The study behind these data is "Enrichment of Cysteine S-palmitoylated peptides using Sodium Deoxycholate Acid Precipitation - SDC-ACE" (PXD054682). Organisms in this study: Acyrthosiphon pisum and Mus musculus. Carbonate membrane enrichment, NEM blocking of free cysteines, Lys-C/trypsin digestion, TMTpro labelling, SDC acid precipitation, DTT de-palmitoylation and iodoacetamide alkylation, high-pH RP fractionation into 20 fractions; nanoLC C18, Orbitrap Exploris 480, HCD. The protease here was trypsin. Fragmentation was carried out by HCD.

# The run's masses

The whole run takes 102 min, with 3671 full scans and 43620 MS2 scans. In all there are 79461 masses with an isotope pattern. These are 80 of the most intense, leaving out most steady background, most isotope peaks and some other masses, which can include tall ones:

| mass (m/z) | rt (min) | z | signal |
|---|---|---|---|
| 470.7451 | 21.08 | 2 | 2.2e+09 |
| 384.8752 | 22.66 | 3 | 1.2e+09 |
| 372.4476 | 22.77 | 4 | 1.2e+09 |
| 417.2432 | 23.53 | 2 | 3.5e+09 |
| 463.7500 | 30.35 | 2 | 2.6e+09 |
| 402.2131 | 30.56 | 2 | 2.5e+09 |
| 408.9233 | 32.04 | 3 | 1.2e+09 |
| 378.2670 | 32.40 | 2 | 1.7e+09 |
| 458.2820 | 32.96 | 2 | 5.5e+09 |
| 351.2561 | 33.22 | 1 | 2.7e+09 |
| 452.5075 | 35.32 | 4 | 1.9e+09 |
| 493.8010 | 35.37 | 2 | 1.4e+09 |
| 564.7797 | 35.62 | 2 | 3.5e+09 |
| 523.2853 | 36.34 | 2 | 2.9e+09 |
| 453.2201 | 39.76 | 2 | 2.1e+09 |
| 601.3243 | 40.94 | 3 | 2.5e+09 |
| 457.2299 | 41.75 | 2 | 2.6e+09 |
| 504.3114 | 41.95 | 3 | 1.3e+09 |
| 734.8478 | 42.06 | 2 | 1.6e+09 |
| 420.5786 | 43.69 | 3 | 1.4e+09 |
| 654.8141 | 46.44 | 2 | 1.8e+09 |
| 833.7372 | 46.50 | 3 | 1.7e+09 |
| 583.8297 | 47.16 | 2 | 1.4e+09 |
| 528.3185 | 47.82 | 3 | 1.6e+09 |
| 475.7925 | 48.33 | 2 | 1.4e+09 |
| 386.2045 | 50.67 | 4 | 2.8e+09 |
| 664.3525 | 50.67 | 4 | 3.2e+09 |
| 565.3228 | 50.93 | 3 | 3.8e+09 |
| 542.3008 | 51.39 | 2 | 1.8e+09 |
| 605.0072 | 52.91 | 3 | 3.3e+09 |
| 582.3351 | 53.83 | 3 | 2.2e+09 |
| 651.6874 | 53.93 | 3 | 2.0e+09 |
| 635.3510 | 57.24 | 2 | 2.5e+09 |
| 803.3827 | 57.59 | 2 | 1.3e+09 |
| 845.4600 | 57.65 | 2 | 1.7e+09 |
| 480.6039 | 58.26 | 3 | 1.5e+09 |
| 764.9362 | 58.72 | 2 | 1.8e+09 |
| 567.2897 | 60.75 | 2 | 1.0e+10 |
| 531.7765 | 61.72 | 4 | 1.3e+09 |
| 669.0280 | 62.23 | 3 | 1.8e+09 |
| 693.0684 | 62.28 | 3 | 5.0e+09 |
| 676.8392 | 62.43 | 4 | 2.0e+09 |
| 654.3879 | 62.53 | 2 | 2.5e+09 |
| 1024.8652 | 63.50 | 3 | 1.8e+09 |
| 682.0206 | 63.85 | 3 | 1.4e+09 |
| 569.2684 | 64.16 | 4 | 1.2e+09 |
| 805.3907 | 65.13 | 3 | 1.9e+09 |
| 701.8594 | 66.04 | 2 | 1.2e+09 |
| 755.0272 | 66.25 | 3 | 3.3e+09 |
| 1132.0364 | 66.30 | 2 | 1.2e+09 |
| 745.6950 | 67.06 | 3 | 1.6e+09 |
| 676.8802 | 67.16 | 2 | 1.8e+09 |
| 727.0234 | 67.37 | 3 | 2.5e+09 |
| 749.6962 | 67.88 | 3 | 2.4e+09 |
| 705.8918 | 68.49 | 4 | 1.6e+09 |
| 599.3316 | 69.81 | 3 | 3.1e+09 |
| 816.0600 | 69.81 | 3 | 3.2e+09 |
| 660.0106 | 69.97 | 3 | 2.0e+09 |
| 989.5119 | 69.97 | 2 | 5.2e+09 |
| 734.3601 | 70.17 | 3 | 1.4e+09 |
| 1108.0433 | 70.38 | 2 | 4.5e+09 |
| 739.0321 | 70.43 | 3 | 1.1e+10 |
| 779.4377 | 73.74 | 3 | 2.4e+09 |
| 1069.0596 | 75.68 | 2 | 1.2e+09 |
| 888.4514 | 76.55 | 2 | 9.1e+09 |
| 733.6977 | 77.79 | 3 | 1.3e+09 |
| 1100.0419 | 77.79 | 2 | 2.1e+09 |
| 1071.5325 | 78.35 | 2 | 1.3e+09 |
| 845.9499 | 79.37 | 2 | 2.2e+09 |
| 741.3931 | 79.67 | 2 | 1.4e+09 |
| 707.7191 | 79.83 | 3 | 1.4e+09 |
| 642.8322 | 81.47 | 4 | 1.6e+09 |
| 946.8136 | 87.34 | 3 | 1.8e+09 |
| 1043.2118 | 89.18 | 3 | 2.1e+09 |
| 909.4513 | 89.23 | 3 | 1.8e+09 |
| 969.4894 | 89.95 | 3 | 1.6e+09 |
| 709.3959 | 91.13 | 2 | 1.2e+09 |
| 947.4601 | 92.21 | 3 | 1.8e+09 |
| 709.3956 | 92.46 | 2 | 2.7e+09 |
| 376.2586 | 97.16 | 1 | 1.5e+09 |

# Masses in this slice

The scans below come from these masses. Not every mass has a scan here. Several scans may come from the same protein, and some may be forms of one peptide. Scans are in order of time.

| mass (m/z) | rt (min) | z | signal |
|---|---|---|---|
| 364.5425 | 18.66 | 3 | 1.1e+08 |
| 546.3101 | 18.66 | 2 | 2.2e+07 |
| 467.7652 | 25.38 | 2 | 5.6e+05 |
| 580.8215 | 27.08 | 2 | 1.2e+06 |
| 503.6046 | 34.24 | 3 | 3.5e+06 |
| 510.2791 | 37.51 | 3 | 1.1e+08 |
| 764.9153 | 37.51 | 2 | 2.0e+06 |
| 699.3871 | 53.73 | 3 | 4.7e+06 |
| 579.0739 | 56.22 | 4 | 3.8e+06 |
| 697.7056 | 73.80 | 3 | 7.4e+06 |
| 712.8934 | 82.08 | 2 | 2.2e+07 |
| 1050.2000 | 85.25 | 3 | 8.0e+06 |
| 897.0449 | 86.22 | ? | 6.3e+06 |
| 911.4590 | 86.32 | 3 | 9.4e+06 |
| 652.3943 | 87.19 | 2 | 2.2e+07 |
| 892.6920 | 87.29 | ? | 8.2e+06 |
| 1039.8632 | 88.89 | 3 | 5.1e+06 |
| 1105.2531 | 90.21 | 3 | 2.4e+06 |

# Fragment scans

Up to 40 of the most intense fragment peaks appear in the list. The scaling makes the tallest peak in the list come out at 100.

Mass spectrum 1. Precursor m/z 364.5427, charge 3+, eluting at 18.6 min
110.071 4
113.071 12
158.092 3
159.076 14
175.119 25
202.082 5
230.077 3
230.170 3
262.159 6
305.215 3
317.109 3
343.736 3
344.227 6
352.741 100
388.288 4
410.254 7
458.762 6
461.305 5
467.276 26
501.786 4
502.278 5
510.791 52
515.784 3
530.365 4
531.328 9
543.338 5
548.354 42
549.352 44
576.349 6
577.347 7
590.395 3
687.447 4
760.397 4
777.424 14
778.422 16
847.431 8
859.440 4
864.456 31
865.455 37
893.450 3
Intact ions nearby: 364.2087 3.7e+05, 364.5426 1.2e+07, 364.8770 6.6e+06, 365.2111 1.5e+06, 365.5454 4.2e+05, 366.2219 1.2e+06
Interpretation: ASNDPK(tmtpro)R
Match probability: 99%
Next best: none close
Source protein: Neuroplastin (Nptn, P97300)
Ion assignments: y1 175.119, y3 2+ 352.741, y4 2+ 410.254, y5 2+ 467.276, y6 2+ 510.791, b2 159.076, y1-NH3 158.092, y2-NH3 590.395, y3-NH3 687.447, y3-NH3 2+ 344.227, y5-NH3 2+ 458.762, y6-H2O 2+ 501.786, y6-NH3 2+ 502.278, internal-SN 202.082, internal-ND 230.077, internal-SND 317.109, internal-PK(tmtpro) 530.365, tag ion 305.215

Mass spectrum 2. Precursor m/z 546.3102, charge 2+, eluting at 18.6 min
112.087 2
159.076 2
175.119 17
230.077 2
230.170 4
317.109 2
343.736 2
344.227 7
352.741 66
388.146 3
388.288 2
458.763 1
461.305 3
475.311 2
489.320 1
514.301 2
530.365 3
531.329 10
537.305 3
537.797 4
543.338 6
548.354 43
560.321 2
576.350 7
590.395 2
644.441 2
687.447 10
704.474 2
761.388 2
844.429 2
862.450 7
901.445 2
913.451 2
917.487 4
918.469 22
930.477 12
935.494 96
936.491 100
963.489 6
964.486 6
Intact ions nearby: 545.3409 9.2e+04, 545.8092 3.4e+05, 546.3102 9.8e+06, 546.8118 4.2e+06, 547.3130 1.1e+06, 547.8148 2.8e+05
Interpretation: ASNDPK(tmtpro)R
Match probability: 30%
Next best: none close
Source protein: Neuroplastin (Nptn, P97300), if the peptide is right
Ion assignments: y1 175.119, y3 704.474, b2 159.076, b4 388.146, y2-NH3 590.395, y3-NH3 687.447, y5-NH3 2+ 458.763, prec-H2O 2+ 537.305, prec-NH3 2+ 537.797, immonium R-NH3 112.087

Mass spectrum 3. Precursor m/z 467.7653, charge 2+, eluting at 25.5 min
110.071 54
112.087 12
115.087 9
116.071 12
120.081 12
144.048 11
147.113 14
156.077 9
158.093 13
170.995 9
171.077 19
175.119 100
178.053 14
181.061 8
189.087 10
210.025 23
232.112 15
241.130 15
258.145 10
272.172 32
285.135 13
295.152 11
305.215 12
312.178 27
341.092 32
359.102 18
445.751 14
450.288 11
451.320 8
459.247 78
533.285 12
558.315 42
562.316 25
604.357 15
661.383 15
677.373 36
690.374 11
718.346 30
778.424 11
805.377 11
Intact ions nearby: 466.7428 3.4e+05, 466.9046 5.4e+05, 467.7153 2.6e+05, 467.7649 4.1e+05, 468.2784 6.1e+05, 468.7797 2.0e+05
Interpretation: TRFQVQR
Match probability: 95%
Next best: none close
Source protein: Mitochondrial 2-oxodicarboxylate carrier (Slc25a21, Q8BZ09)
Ion assignments: y1 175.119, y5 677.373, b4 533.285, y1-NH3 158.093, b2-NH3 241.130, b4-H2O 2+ 258.145, prec-NH3 2+ 459.247, immonium R-NH3 112.087, immonium F 120.081

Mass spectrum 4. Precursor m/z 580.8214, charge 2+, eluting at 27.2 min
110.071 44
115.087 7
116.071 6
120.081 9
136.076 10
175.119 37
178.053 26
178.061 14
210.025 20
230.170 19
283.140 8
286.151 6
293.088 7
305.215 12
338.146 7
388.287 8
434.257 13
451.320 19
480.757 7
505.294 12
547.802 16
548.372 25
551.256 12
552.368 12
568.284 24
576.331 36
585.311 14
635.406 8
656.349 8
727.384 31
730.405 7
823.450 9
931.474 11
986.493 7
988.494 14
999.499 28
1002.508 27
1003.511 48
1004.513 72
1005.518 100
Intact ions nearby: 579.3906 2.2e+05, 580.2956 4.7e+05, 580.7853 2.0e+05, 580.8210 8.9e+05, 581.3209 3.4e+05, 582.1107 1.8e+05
Interpretation: (tmtpro)-EAAPGQQR
Match probability: 99%
Next best: none close
Source protein: Cytosolic iron-sulfur assembly component 3 (Ciao3, Q7TMW6)
Ion assignments: y1 175.119, y5 585.311, y6 656.349, y7 727.384, b1 434.257, b2 505.294, b3 576.331, b5 730.405, y2-NH3 286.151, y5-NH3 568.284, internal-PGQ 283.140, tag ion 305.215

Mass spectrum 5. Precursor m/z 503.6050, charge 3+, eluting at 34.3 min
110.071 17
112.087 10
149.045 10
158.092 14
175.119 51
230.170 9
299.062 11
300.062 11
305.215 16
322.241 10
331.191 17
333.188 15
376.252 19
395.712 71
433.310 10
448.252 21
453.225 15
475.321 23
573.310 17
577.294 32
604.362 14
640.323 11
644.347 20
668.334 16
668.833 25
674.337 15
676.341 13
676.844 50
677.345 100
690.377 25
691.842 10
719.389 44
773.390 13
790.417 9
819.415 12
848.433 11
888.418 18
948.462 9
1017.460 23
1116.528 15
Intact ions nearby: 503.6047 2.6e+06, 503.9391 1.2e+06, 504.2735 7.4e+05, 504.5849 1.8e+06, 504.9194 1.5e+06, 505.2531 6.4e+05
Interpretation: (tmtpro)-AVEDEATRGTR
Match probability: 99%
Next best: none close
Source protein: Talin-2 (Tln2, Q71LX4)
Ion assignments: y1 175.119, y3 333.188, y6 2+ 331.191, y7 790.417, y7 2+ 395.712, y8 2+ 453.225, b1 376.252, b2 475.321, b3 604.362, b4 719.389, b5 848.433, y1-NH3 158.092, y5-NH3 573.310, y6-NH3 644.347, y7-NH3 773.390, y8-NH3 888.418, y9-NH3 1017.460, y10-NH3 1116.528, immonium R-NH3 112.087, tag ion 305.215

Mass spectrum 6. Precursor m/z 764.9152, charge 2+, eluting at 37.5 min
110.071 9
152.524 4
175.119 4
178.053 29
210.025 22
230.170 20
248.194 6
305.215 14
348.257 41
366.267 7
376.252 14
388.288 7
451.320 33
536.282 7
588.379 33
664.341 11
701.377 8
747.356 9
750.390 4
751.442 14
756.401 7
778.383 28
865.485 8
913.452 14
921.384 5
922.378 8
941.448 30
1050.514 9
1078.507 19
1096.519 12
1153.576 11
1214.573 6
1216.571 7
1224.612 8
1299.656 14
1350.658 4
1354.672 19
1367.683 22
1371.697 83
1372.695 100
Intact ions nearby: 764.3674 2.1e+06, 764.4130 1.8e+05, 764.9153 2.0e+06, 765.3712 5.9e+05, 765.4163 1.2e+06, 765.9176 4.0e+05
Interpretation: (tmtpro)-AC(cam)QNYHK(tmtpro)
Match probability: 99%
Next best: none close
Source protein: Phosphatidylcholine transfer protein (Pctp, P53808)
Ion assignments: y1 451.320, y2 588.379, y3 751.442, y4 865.485, y6 1153.576, b1 376.252, b2 536.282, b3 664.341, b4 778.383, b5 941.448, b6 1078.507, a1 348.257, a4 750.390, a5 913.452, a6 1050.514, prec-NH3 2+ 756.401, immonium H 110.071, tag ion 305.215

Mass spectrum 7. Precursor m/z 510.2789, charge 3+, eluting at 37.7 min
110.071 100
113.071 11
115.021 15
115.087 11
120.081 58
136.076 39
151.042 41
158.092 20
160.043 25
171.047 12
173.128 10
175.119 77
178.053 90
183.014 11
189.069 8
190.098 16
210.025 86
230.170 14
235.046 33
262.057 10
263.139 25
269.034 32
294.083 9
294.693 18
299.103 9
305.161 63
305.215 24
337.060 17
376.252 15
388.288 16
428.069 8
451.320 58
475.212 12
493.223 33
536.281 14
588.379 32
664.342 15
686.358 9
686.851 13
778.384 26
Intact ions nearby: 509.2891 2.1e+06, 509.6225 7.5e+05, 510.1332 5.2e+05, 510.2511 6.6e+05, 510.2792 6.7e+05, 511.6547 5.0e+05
Same neutral mass as scan 6, in a different charge state and at about the same time. Shared peaks include scan 6's b1, b2, b3, b4, y1 and y2.
Interpretation: (tmtpro)-AC(cam)QNYHK(tmtpro)
Match probability: 99%
Next best: none close
Source protein: Phosphatidylcholine transfer protein (Pctp, P53808)
Ion assignments: y1 451.320, y2 588.379, y2 2+ 294.693, b1 376.252, b2 536.281, b3 664.342, b4 778.384, immonium H 110.071, immonium Y 136.076, tag ion 305.215

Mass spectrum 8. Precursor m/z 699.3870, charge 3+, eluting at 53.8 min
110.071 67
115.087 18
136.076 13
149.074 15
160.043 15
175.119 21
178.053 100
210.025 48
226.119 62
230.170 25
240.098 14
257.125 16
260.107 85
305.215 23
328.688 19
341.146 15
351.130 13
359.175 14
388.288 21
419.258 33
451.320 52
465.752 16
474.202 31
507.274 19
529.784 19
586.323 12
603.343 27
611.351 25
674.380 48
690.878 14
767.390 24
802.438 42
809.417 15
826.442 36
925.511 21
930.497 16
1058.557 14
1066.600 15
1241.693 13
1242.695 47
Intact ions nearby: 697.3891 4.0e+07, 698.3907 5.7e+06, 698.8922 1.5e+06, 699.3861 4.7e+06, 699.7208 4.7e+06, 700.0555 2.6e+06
Interpretation: (tmtpro)-NPSAQQQLVQSC(cam)K(tmtpro)
Match probability: 99%
Next best: none close
Source protein: Talin-2 (Tln2, Q71LX4)
Ion assignments: y1 451.320, y2 611.351, y4 826.442, y5 925.511, b1 419.258, b3 603.343, b4 674.380, b5 802.438, b6 930.497, b7 1058.557, y4-NH3 809.417, tag ion 305.215

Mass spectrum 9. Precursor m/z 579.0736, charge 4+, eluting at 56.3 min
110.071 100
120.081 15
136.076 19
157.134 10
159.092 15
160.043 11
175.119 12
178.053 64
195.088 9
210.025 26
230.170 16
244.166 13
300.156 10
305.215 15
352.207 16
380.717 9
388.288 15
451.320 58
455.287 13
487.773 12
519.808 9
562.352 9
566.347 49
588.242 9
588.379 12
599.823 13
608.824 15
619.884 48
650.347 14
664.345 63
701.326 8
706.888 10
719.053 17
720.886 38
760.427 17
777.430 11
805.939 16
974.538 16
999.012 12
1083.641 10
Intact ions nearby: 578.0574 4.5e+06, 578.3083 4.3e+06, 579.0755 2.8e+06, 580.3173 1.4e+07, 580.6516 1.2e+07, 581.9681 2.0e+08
Interpretation: (tmtpro)-K(tmtpro)GDEC(cam)ELLGHN(deam)K(tmtpro)
Match probability: 99%
Next best: none close
Source protein: Elongation factor Tu, mitochondrial (Tufm, Q8BFR5)
Ion assignments: y1 451.320, y2 566.347, y3 2+ 352.207, y4 760.427, y4 2+ 380.717, b3 2+ 455.287, b4 2+ 519.808, b5 2+ 599.823, b6 2+ 664.345, b7 2+ 720.886, b8 2+ 777.430, b9 2+ 805.939, internal-GH 195.088, immonium H 110.071, tag ion 305.215

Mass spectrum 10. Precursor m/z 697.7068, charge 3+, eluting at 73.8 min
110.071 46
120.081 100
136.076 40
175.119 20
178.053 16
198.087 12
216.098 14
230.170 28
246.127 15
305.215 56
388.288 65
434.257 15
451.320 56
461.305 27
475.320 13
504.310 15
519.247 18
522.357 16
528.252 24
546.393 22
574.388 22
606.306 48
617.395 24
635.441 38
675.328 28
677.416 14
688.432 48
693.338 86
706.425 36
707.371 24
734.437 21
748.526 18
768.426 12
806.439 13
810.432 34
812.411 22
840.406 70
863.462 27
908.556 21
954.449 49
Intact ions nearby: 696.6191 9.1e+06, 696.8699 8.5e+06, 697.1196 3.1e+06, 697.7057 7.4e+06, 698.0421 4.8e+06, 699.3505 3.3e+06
Interpretation: (tmtpro)-EGDSFNTQC(cam)LK(tmtpro)LA
Match probability: 98%
Next best: none close
Source protein: Trafficking protein particle complex subunit 12 (Trappc12, Q8K2L8)
Ion assignments: y3 635.441, y4 748.526, y5 908.556, b1 434.257, b3 606.306, b4 693.338, b5 840.406, b6 954.449, b4-H2O 675.328, a5 812.411, internal-C(cam)LK(tmtpro) 706.425, immonium F 120.081, tag ion 305.215

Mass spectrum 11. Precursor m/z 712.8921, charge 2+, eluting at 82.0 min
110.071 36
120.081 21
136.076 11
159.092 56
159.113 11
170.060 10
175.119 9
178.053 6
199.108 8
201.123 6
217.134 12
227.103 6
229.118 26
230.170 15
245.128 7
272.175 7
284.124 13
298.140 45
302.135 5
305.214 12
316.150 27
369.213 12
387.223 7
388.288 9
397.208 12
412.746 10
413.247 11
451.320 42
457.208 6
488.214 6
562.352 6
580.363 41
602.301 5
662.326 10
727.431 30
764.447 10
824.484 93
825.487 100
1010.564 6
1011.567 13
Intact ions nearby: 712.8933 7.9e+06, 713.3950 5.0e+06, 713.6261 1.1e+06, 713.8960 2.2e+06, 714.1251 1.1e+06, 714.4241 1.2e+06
Interpretation: none found

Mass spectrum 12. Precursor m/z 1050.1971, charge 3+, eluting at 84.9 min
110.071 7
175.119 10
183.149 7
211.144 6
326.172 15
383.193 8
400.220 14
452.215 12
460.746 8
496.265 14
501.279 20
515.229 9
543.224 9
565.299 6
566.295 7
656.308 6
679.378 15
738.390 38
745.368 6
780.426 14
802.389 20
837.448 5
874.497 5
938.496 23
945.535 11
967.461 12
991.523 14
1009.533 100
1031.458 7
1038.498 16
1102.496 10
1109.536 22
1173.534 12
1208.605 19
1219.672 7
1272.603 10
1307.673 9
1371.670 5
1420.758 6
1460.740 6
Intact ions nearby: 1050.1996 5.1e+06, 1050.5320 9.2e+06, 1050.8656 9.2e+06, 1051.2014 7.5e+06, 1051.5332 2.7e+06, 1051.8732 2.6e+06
Interpretation: (tmtpro)-NM(ox)ITGTAPLDGC(cam)ILVVAANDGPM(ox)PQTR
Match probability: 99%
Next best: none close
Source protein: Elongation factor Tu, mitochondrial (Tufm, Q8BFR5)
Ion assignments: y1 175.119, y4 501.279, y6 745.368, y7 802.389, y9 1031.458, y10 1102.496, y11 1173.534, y12 1272.603, y13 1371.670, b2 566.295, b3 679.378, b4 780.426, b5 837.448, b6 938.496, b7 1009.533, b9 1219.672, y7-CH4SO 738.390, y9-CH4SO 967.461, y10-CH4SO 1038.498, y11-CH4SO 1109.536, y12-CH4SO 1208.605, y13-CH4SO 1307.673, y14-CH4SO 1420.758, b6-CH4SO 874.497, b7-CH4SO 945.535, b7-H2O 991.523, internal-PL-CO 183.149, internal-PL 211.144, internal-PLD 326.172, internal-PLDG 383.193, internal-PLDGC(cam) 543.224, internal-PLDGC(cam)I 656.308

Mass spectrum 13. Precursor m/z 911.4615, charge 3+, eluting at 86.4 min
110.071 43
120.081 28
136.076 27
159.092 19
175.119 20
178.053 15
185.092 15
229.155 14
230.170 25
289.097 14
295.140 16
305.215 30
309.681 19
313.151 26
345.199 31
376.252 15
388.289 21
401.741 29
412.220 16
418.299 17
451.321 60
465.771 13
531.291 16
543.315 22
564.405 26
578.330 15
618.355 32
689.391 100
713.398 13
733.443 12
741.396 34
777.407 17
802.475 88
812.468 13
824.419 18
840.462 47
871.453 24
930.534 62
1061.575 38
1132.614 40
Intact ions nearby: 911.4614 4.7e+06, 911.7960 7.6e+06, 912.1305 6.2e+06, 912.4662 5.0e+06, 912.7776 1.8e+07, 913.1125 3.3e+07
Interpretation: (tmtpro)-ANQAIQMAC(cam)QNLVDPGSSPSQVL
Match probability: 90%
Next best: none close
Source protein: Talin-2 (Tln2, Q71LX4)
Ion assignments: y5 543.315, y9 871.453, b1 376.252, b3 618.355, b4 689.391, b5 802.475, b6 930.534, b7 1061.575, b8 1132.614, internal-PSQ-H2O 295.140, internal-PSQ 313.151, internal-PSQV 412.220, tag ion 305.215

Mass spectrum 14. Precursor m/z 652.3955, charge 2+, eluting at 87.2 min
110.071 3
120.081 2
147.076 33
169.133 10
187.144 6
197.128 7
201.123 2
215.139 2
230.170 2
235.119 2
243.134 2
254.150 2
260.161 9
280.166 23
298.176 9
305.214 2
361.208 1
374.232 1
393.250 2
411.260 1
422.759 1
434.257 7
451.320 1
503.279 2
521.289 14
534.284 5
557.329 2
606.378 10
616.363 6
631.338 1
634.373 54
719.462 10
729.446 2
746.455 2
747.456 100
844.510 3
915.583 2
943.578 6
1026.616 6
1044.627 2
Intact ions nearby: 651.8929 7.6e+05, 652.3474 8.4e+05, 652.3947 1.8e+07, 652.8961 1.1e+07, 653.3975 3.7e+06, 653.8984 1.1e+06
Interpretation: (tmtpro)-ESLLPVTLQ
Match probability: 99%
Next best: none close
Source protein: Neuroplastin (Nptn, P97300)
Ion assignments: y1 147.076, y2 260.161, y3 361.208, y5 557.329, b1 434.257, b2 521.289, b3 634.373, b4 747.456, b5 844.510, b6 943.578, b7 1044.627, y2-NH3 243.134, b2-H2O 503.279, b3-H2O 616.363, b4-H2O 729.446, b7-H2O 1026.616, a3 606.378, a4 719.462, a6 915.583, internal-PV-CO 169.133, internal-TL-CO 187.144, internal-PV 197.128, internal-SL 201.123, internal-TL 215.139, internal-PVT-H2O 280.166, internal-PVT 298.176, internal-SLLP 411.260, tag ion 305.214

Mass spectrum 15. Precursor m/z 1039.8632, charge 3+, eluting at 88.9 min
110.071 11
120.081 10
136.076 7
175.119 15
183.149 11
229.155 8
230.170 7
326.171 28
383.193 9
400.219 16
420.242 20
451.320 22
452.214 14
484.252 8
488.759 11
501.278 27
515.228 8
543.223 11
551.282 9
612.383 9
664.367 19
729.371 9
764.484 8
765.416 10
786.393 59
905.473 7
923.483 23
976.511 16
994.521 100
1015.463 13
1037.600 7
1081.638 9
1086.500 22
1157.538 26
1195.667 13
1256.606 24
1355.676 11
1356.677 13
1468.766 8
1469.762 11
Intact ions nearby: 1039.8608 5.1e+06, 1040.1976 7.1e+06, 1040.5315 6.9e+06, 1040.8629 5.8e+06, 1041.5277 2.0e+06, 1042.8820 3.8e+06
Interpretation: (tmtpro)-N(deam)MITGTAPLDGC(cam)ILVVAANDGPMPQTR
Match probability: 99%
Next best: none close
Source protein: Elongation factor Tu, mitochondrial (Tufm, Q8BFR5)
Ion assignments: y1 175.119, y4 501.278, y6 729.371, y7 786.393, y9 1015.463, y10 1086.500, y11 1157.538, y12 1256.606, y13 1355.676, y14 1468.766, b1 420.242, b2 551.282, b3 664.367, b4 765.416, b6 923.483, b7 994.521, y4-NH3 484.252, b6-H2O 905.473, b7-H2O 976.511, internal-PLD 326.171, internal-PLDG 383.193, internal-PLDGC(cam) 543.223, y13 isotope 1356.677, y14 isotope 1469.762

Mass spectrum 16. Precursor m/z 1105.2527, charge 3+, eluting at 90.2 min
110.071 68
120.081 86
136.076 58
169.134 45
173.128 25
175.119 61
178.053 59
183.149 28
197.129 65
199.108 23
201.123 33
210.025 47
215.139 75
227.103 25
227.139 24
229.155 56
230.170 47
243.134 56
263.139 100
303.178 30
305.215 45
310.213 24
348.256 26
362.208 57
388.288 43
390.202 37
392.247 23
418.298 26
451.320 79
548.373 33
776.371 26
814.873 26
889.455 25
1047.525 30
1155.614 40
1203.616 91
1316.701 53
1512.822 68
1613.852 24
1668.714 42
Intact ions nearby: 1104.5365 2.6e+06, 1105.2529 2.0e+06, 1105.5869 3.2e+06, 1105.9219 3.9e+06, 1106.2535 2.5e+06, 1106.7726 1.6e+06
Interpretation: ELLTEFGYK(tmtpro)GEETPVIVGSALC(cam)ALEQR
Match probability: 90%
Next best: none close
Source protein: Elongation factor Tu, mitochondrial (Tufm, Q8BFR5)
Ion assignments: y1 175.119, y2 303.178, y6 776.371, y7 889.455, y9 1047.525, y11 1203.616, y12 1316.701, y14 1512.822, b2 243.134, a2 215.139, internal-PVI 310.213, immonium F 120.081, immonium Y 136.076, tag ion 305.215

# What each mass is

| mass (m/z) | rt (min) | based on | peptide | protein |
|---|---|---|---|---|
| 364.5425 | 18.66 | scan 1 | ASNDPK(tmtpro)R | Nptn |
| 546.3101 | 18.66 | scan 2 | ASNDPK(tmtpro)R (only a guess) | Nptn, if the peptide is right |
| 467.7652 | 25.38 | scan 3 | TRFQVQR | Slc25a21 |
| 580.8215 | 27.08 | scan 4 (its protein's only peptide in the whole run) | (tmtpro)-EAAPGQQR | Ciao3 (rests on one peptide) |
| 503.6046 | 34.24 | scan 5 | (tmtpro)-AVEDEATRGTR | Tln2 |
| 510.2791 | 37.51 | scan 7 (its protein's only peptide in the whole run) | (tmtpro)-AC(cam)QNYHK(tmtpro) | Pctp (rests on one peptide) |
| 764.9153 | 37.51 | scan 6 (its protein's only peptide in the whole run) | (tmtpro)-AC(cam)QNYHK(tmtpro) | Pctp (rests on one peptide) |
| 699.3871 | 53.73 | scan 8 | (tmtpro)-NPSAQQQLVQSC(cam)K(tmtpro) | Tln2 |
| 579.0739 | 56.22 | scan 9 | (tmtpro)-K(tmtpro)GDEC(cam)ELLGHN(deam)K(tmtpro) | Tufm |
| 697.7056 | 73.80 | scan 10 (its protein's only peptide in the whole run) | (tmtpro)-EGDSFNTQC(cam)LK(tmtpro)LA | Trappc12 (rests on one peptide) |
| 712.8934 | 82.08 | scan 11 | unlabelled | - |
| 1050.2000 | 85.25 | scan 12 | (tmtpro)-NM(ox)ITGTAPLDGC(cam)ILVVAANDGPM(ox)PQTR | Tufm |
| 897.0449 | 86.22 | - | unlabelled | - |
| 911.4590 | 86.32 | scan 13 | (tmtpro)-ANQAIQMAC(cam)QNLVDPGSSPSQVL | Tln2 |
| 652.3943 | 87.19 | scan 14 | (tmtpro)-ESLLPVTLQ | Nptn |
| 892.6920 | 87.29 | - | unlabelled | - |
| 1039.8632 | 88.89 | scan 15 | (tmtpro)-N(deam)MITGTAPLDGC(cam)ILVVAANDGPMPQTR | Tufm |
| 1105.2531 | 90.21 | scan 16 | ELLTEFGYK(tmtpro)GEETPVIVGSALC(cam)ALEQR | Tufm |

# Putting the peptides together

- Scans 1 and 14: 2 peptides of Neuroplastin (Nptn, P97300). These scans cover residues 118-124 and 160-168 of its 397 residues. Scan 2 may belong here too.
- Scans 5, 8 and 13: 3 peptides of Talin-2 (Tln2, Q71LX4). These scans cover residues 948-960, 1473-1495 and 2046-2056 of its 2375 residues.
- Scans 9, 12, 15 and 16: 3 peptides of Elongation factor Tu, mitochondrial (Tufm, Q8BFR5). These scans cover residues 136-162, 201-227 and 286-297 of its 452 residues.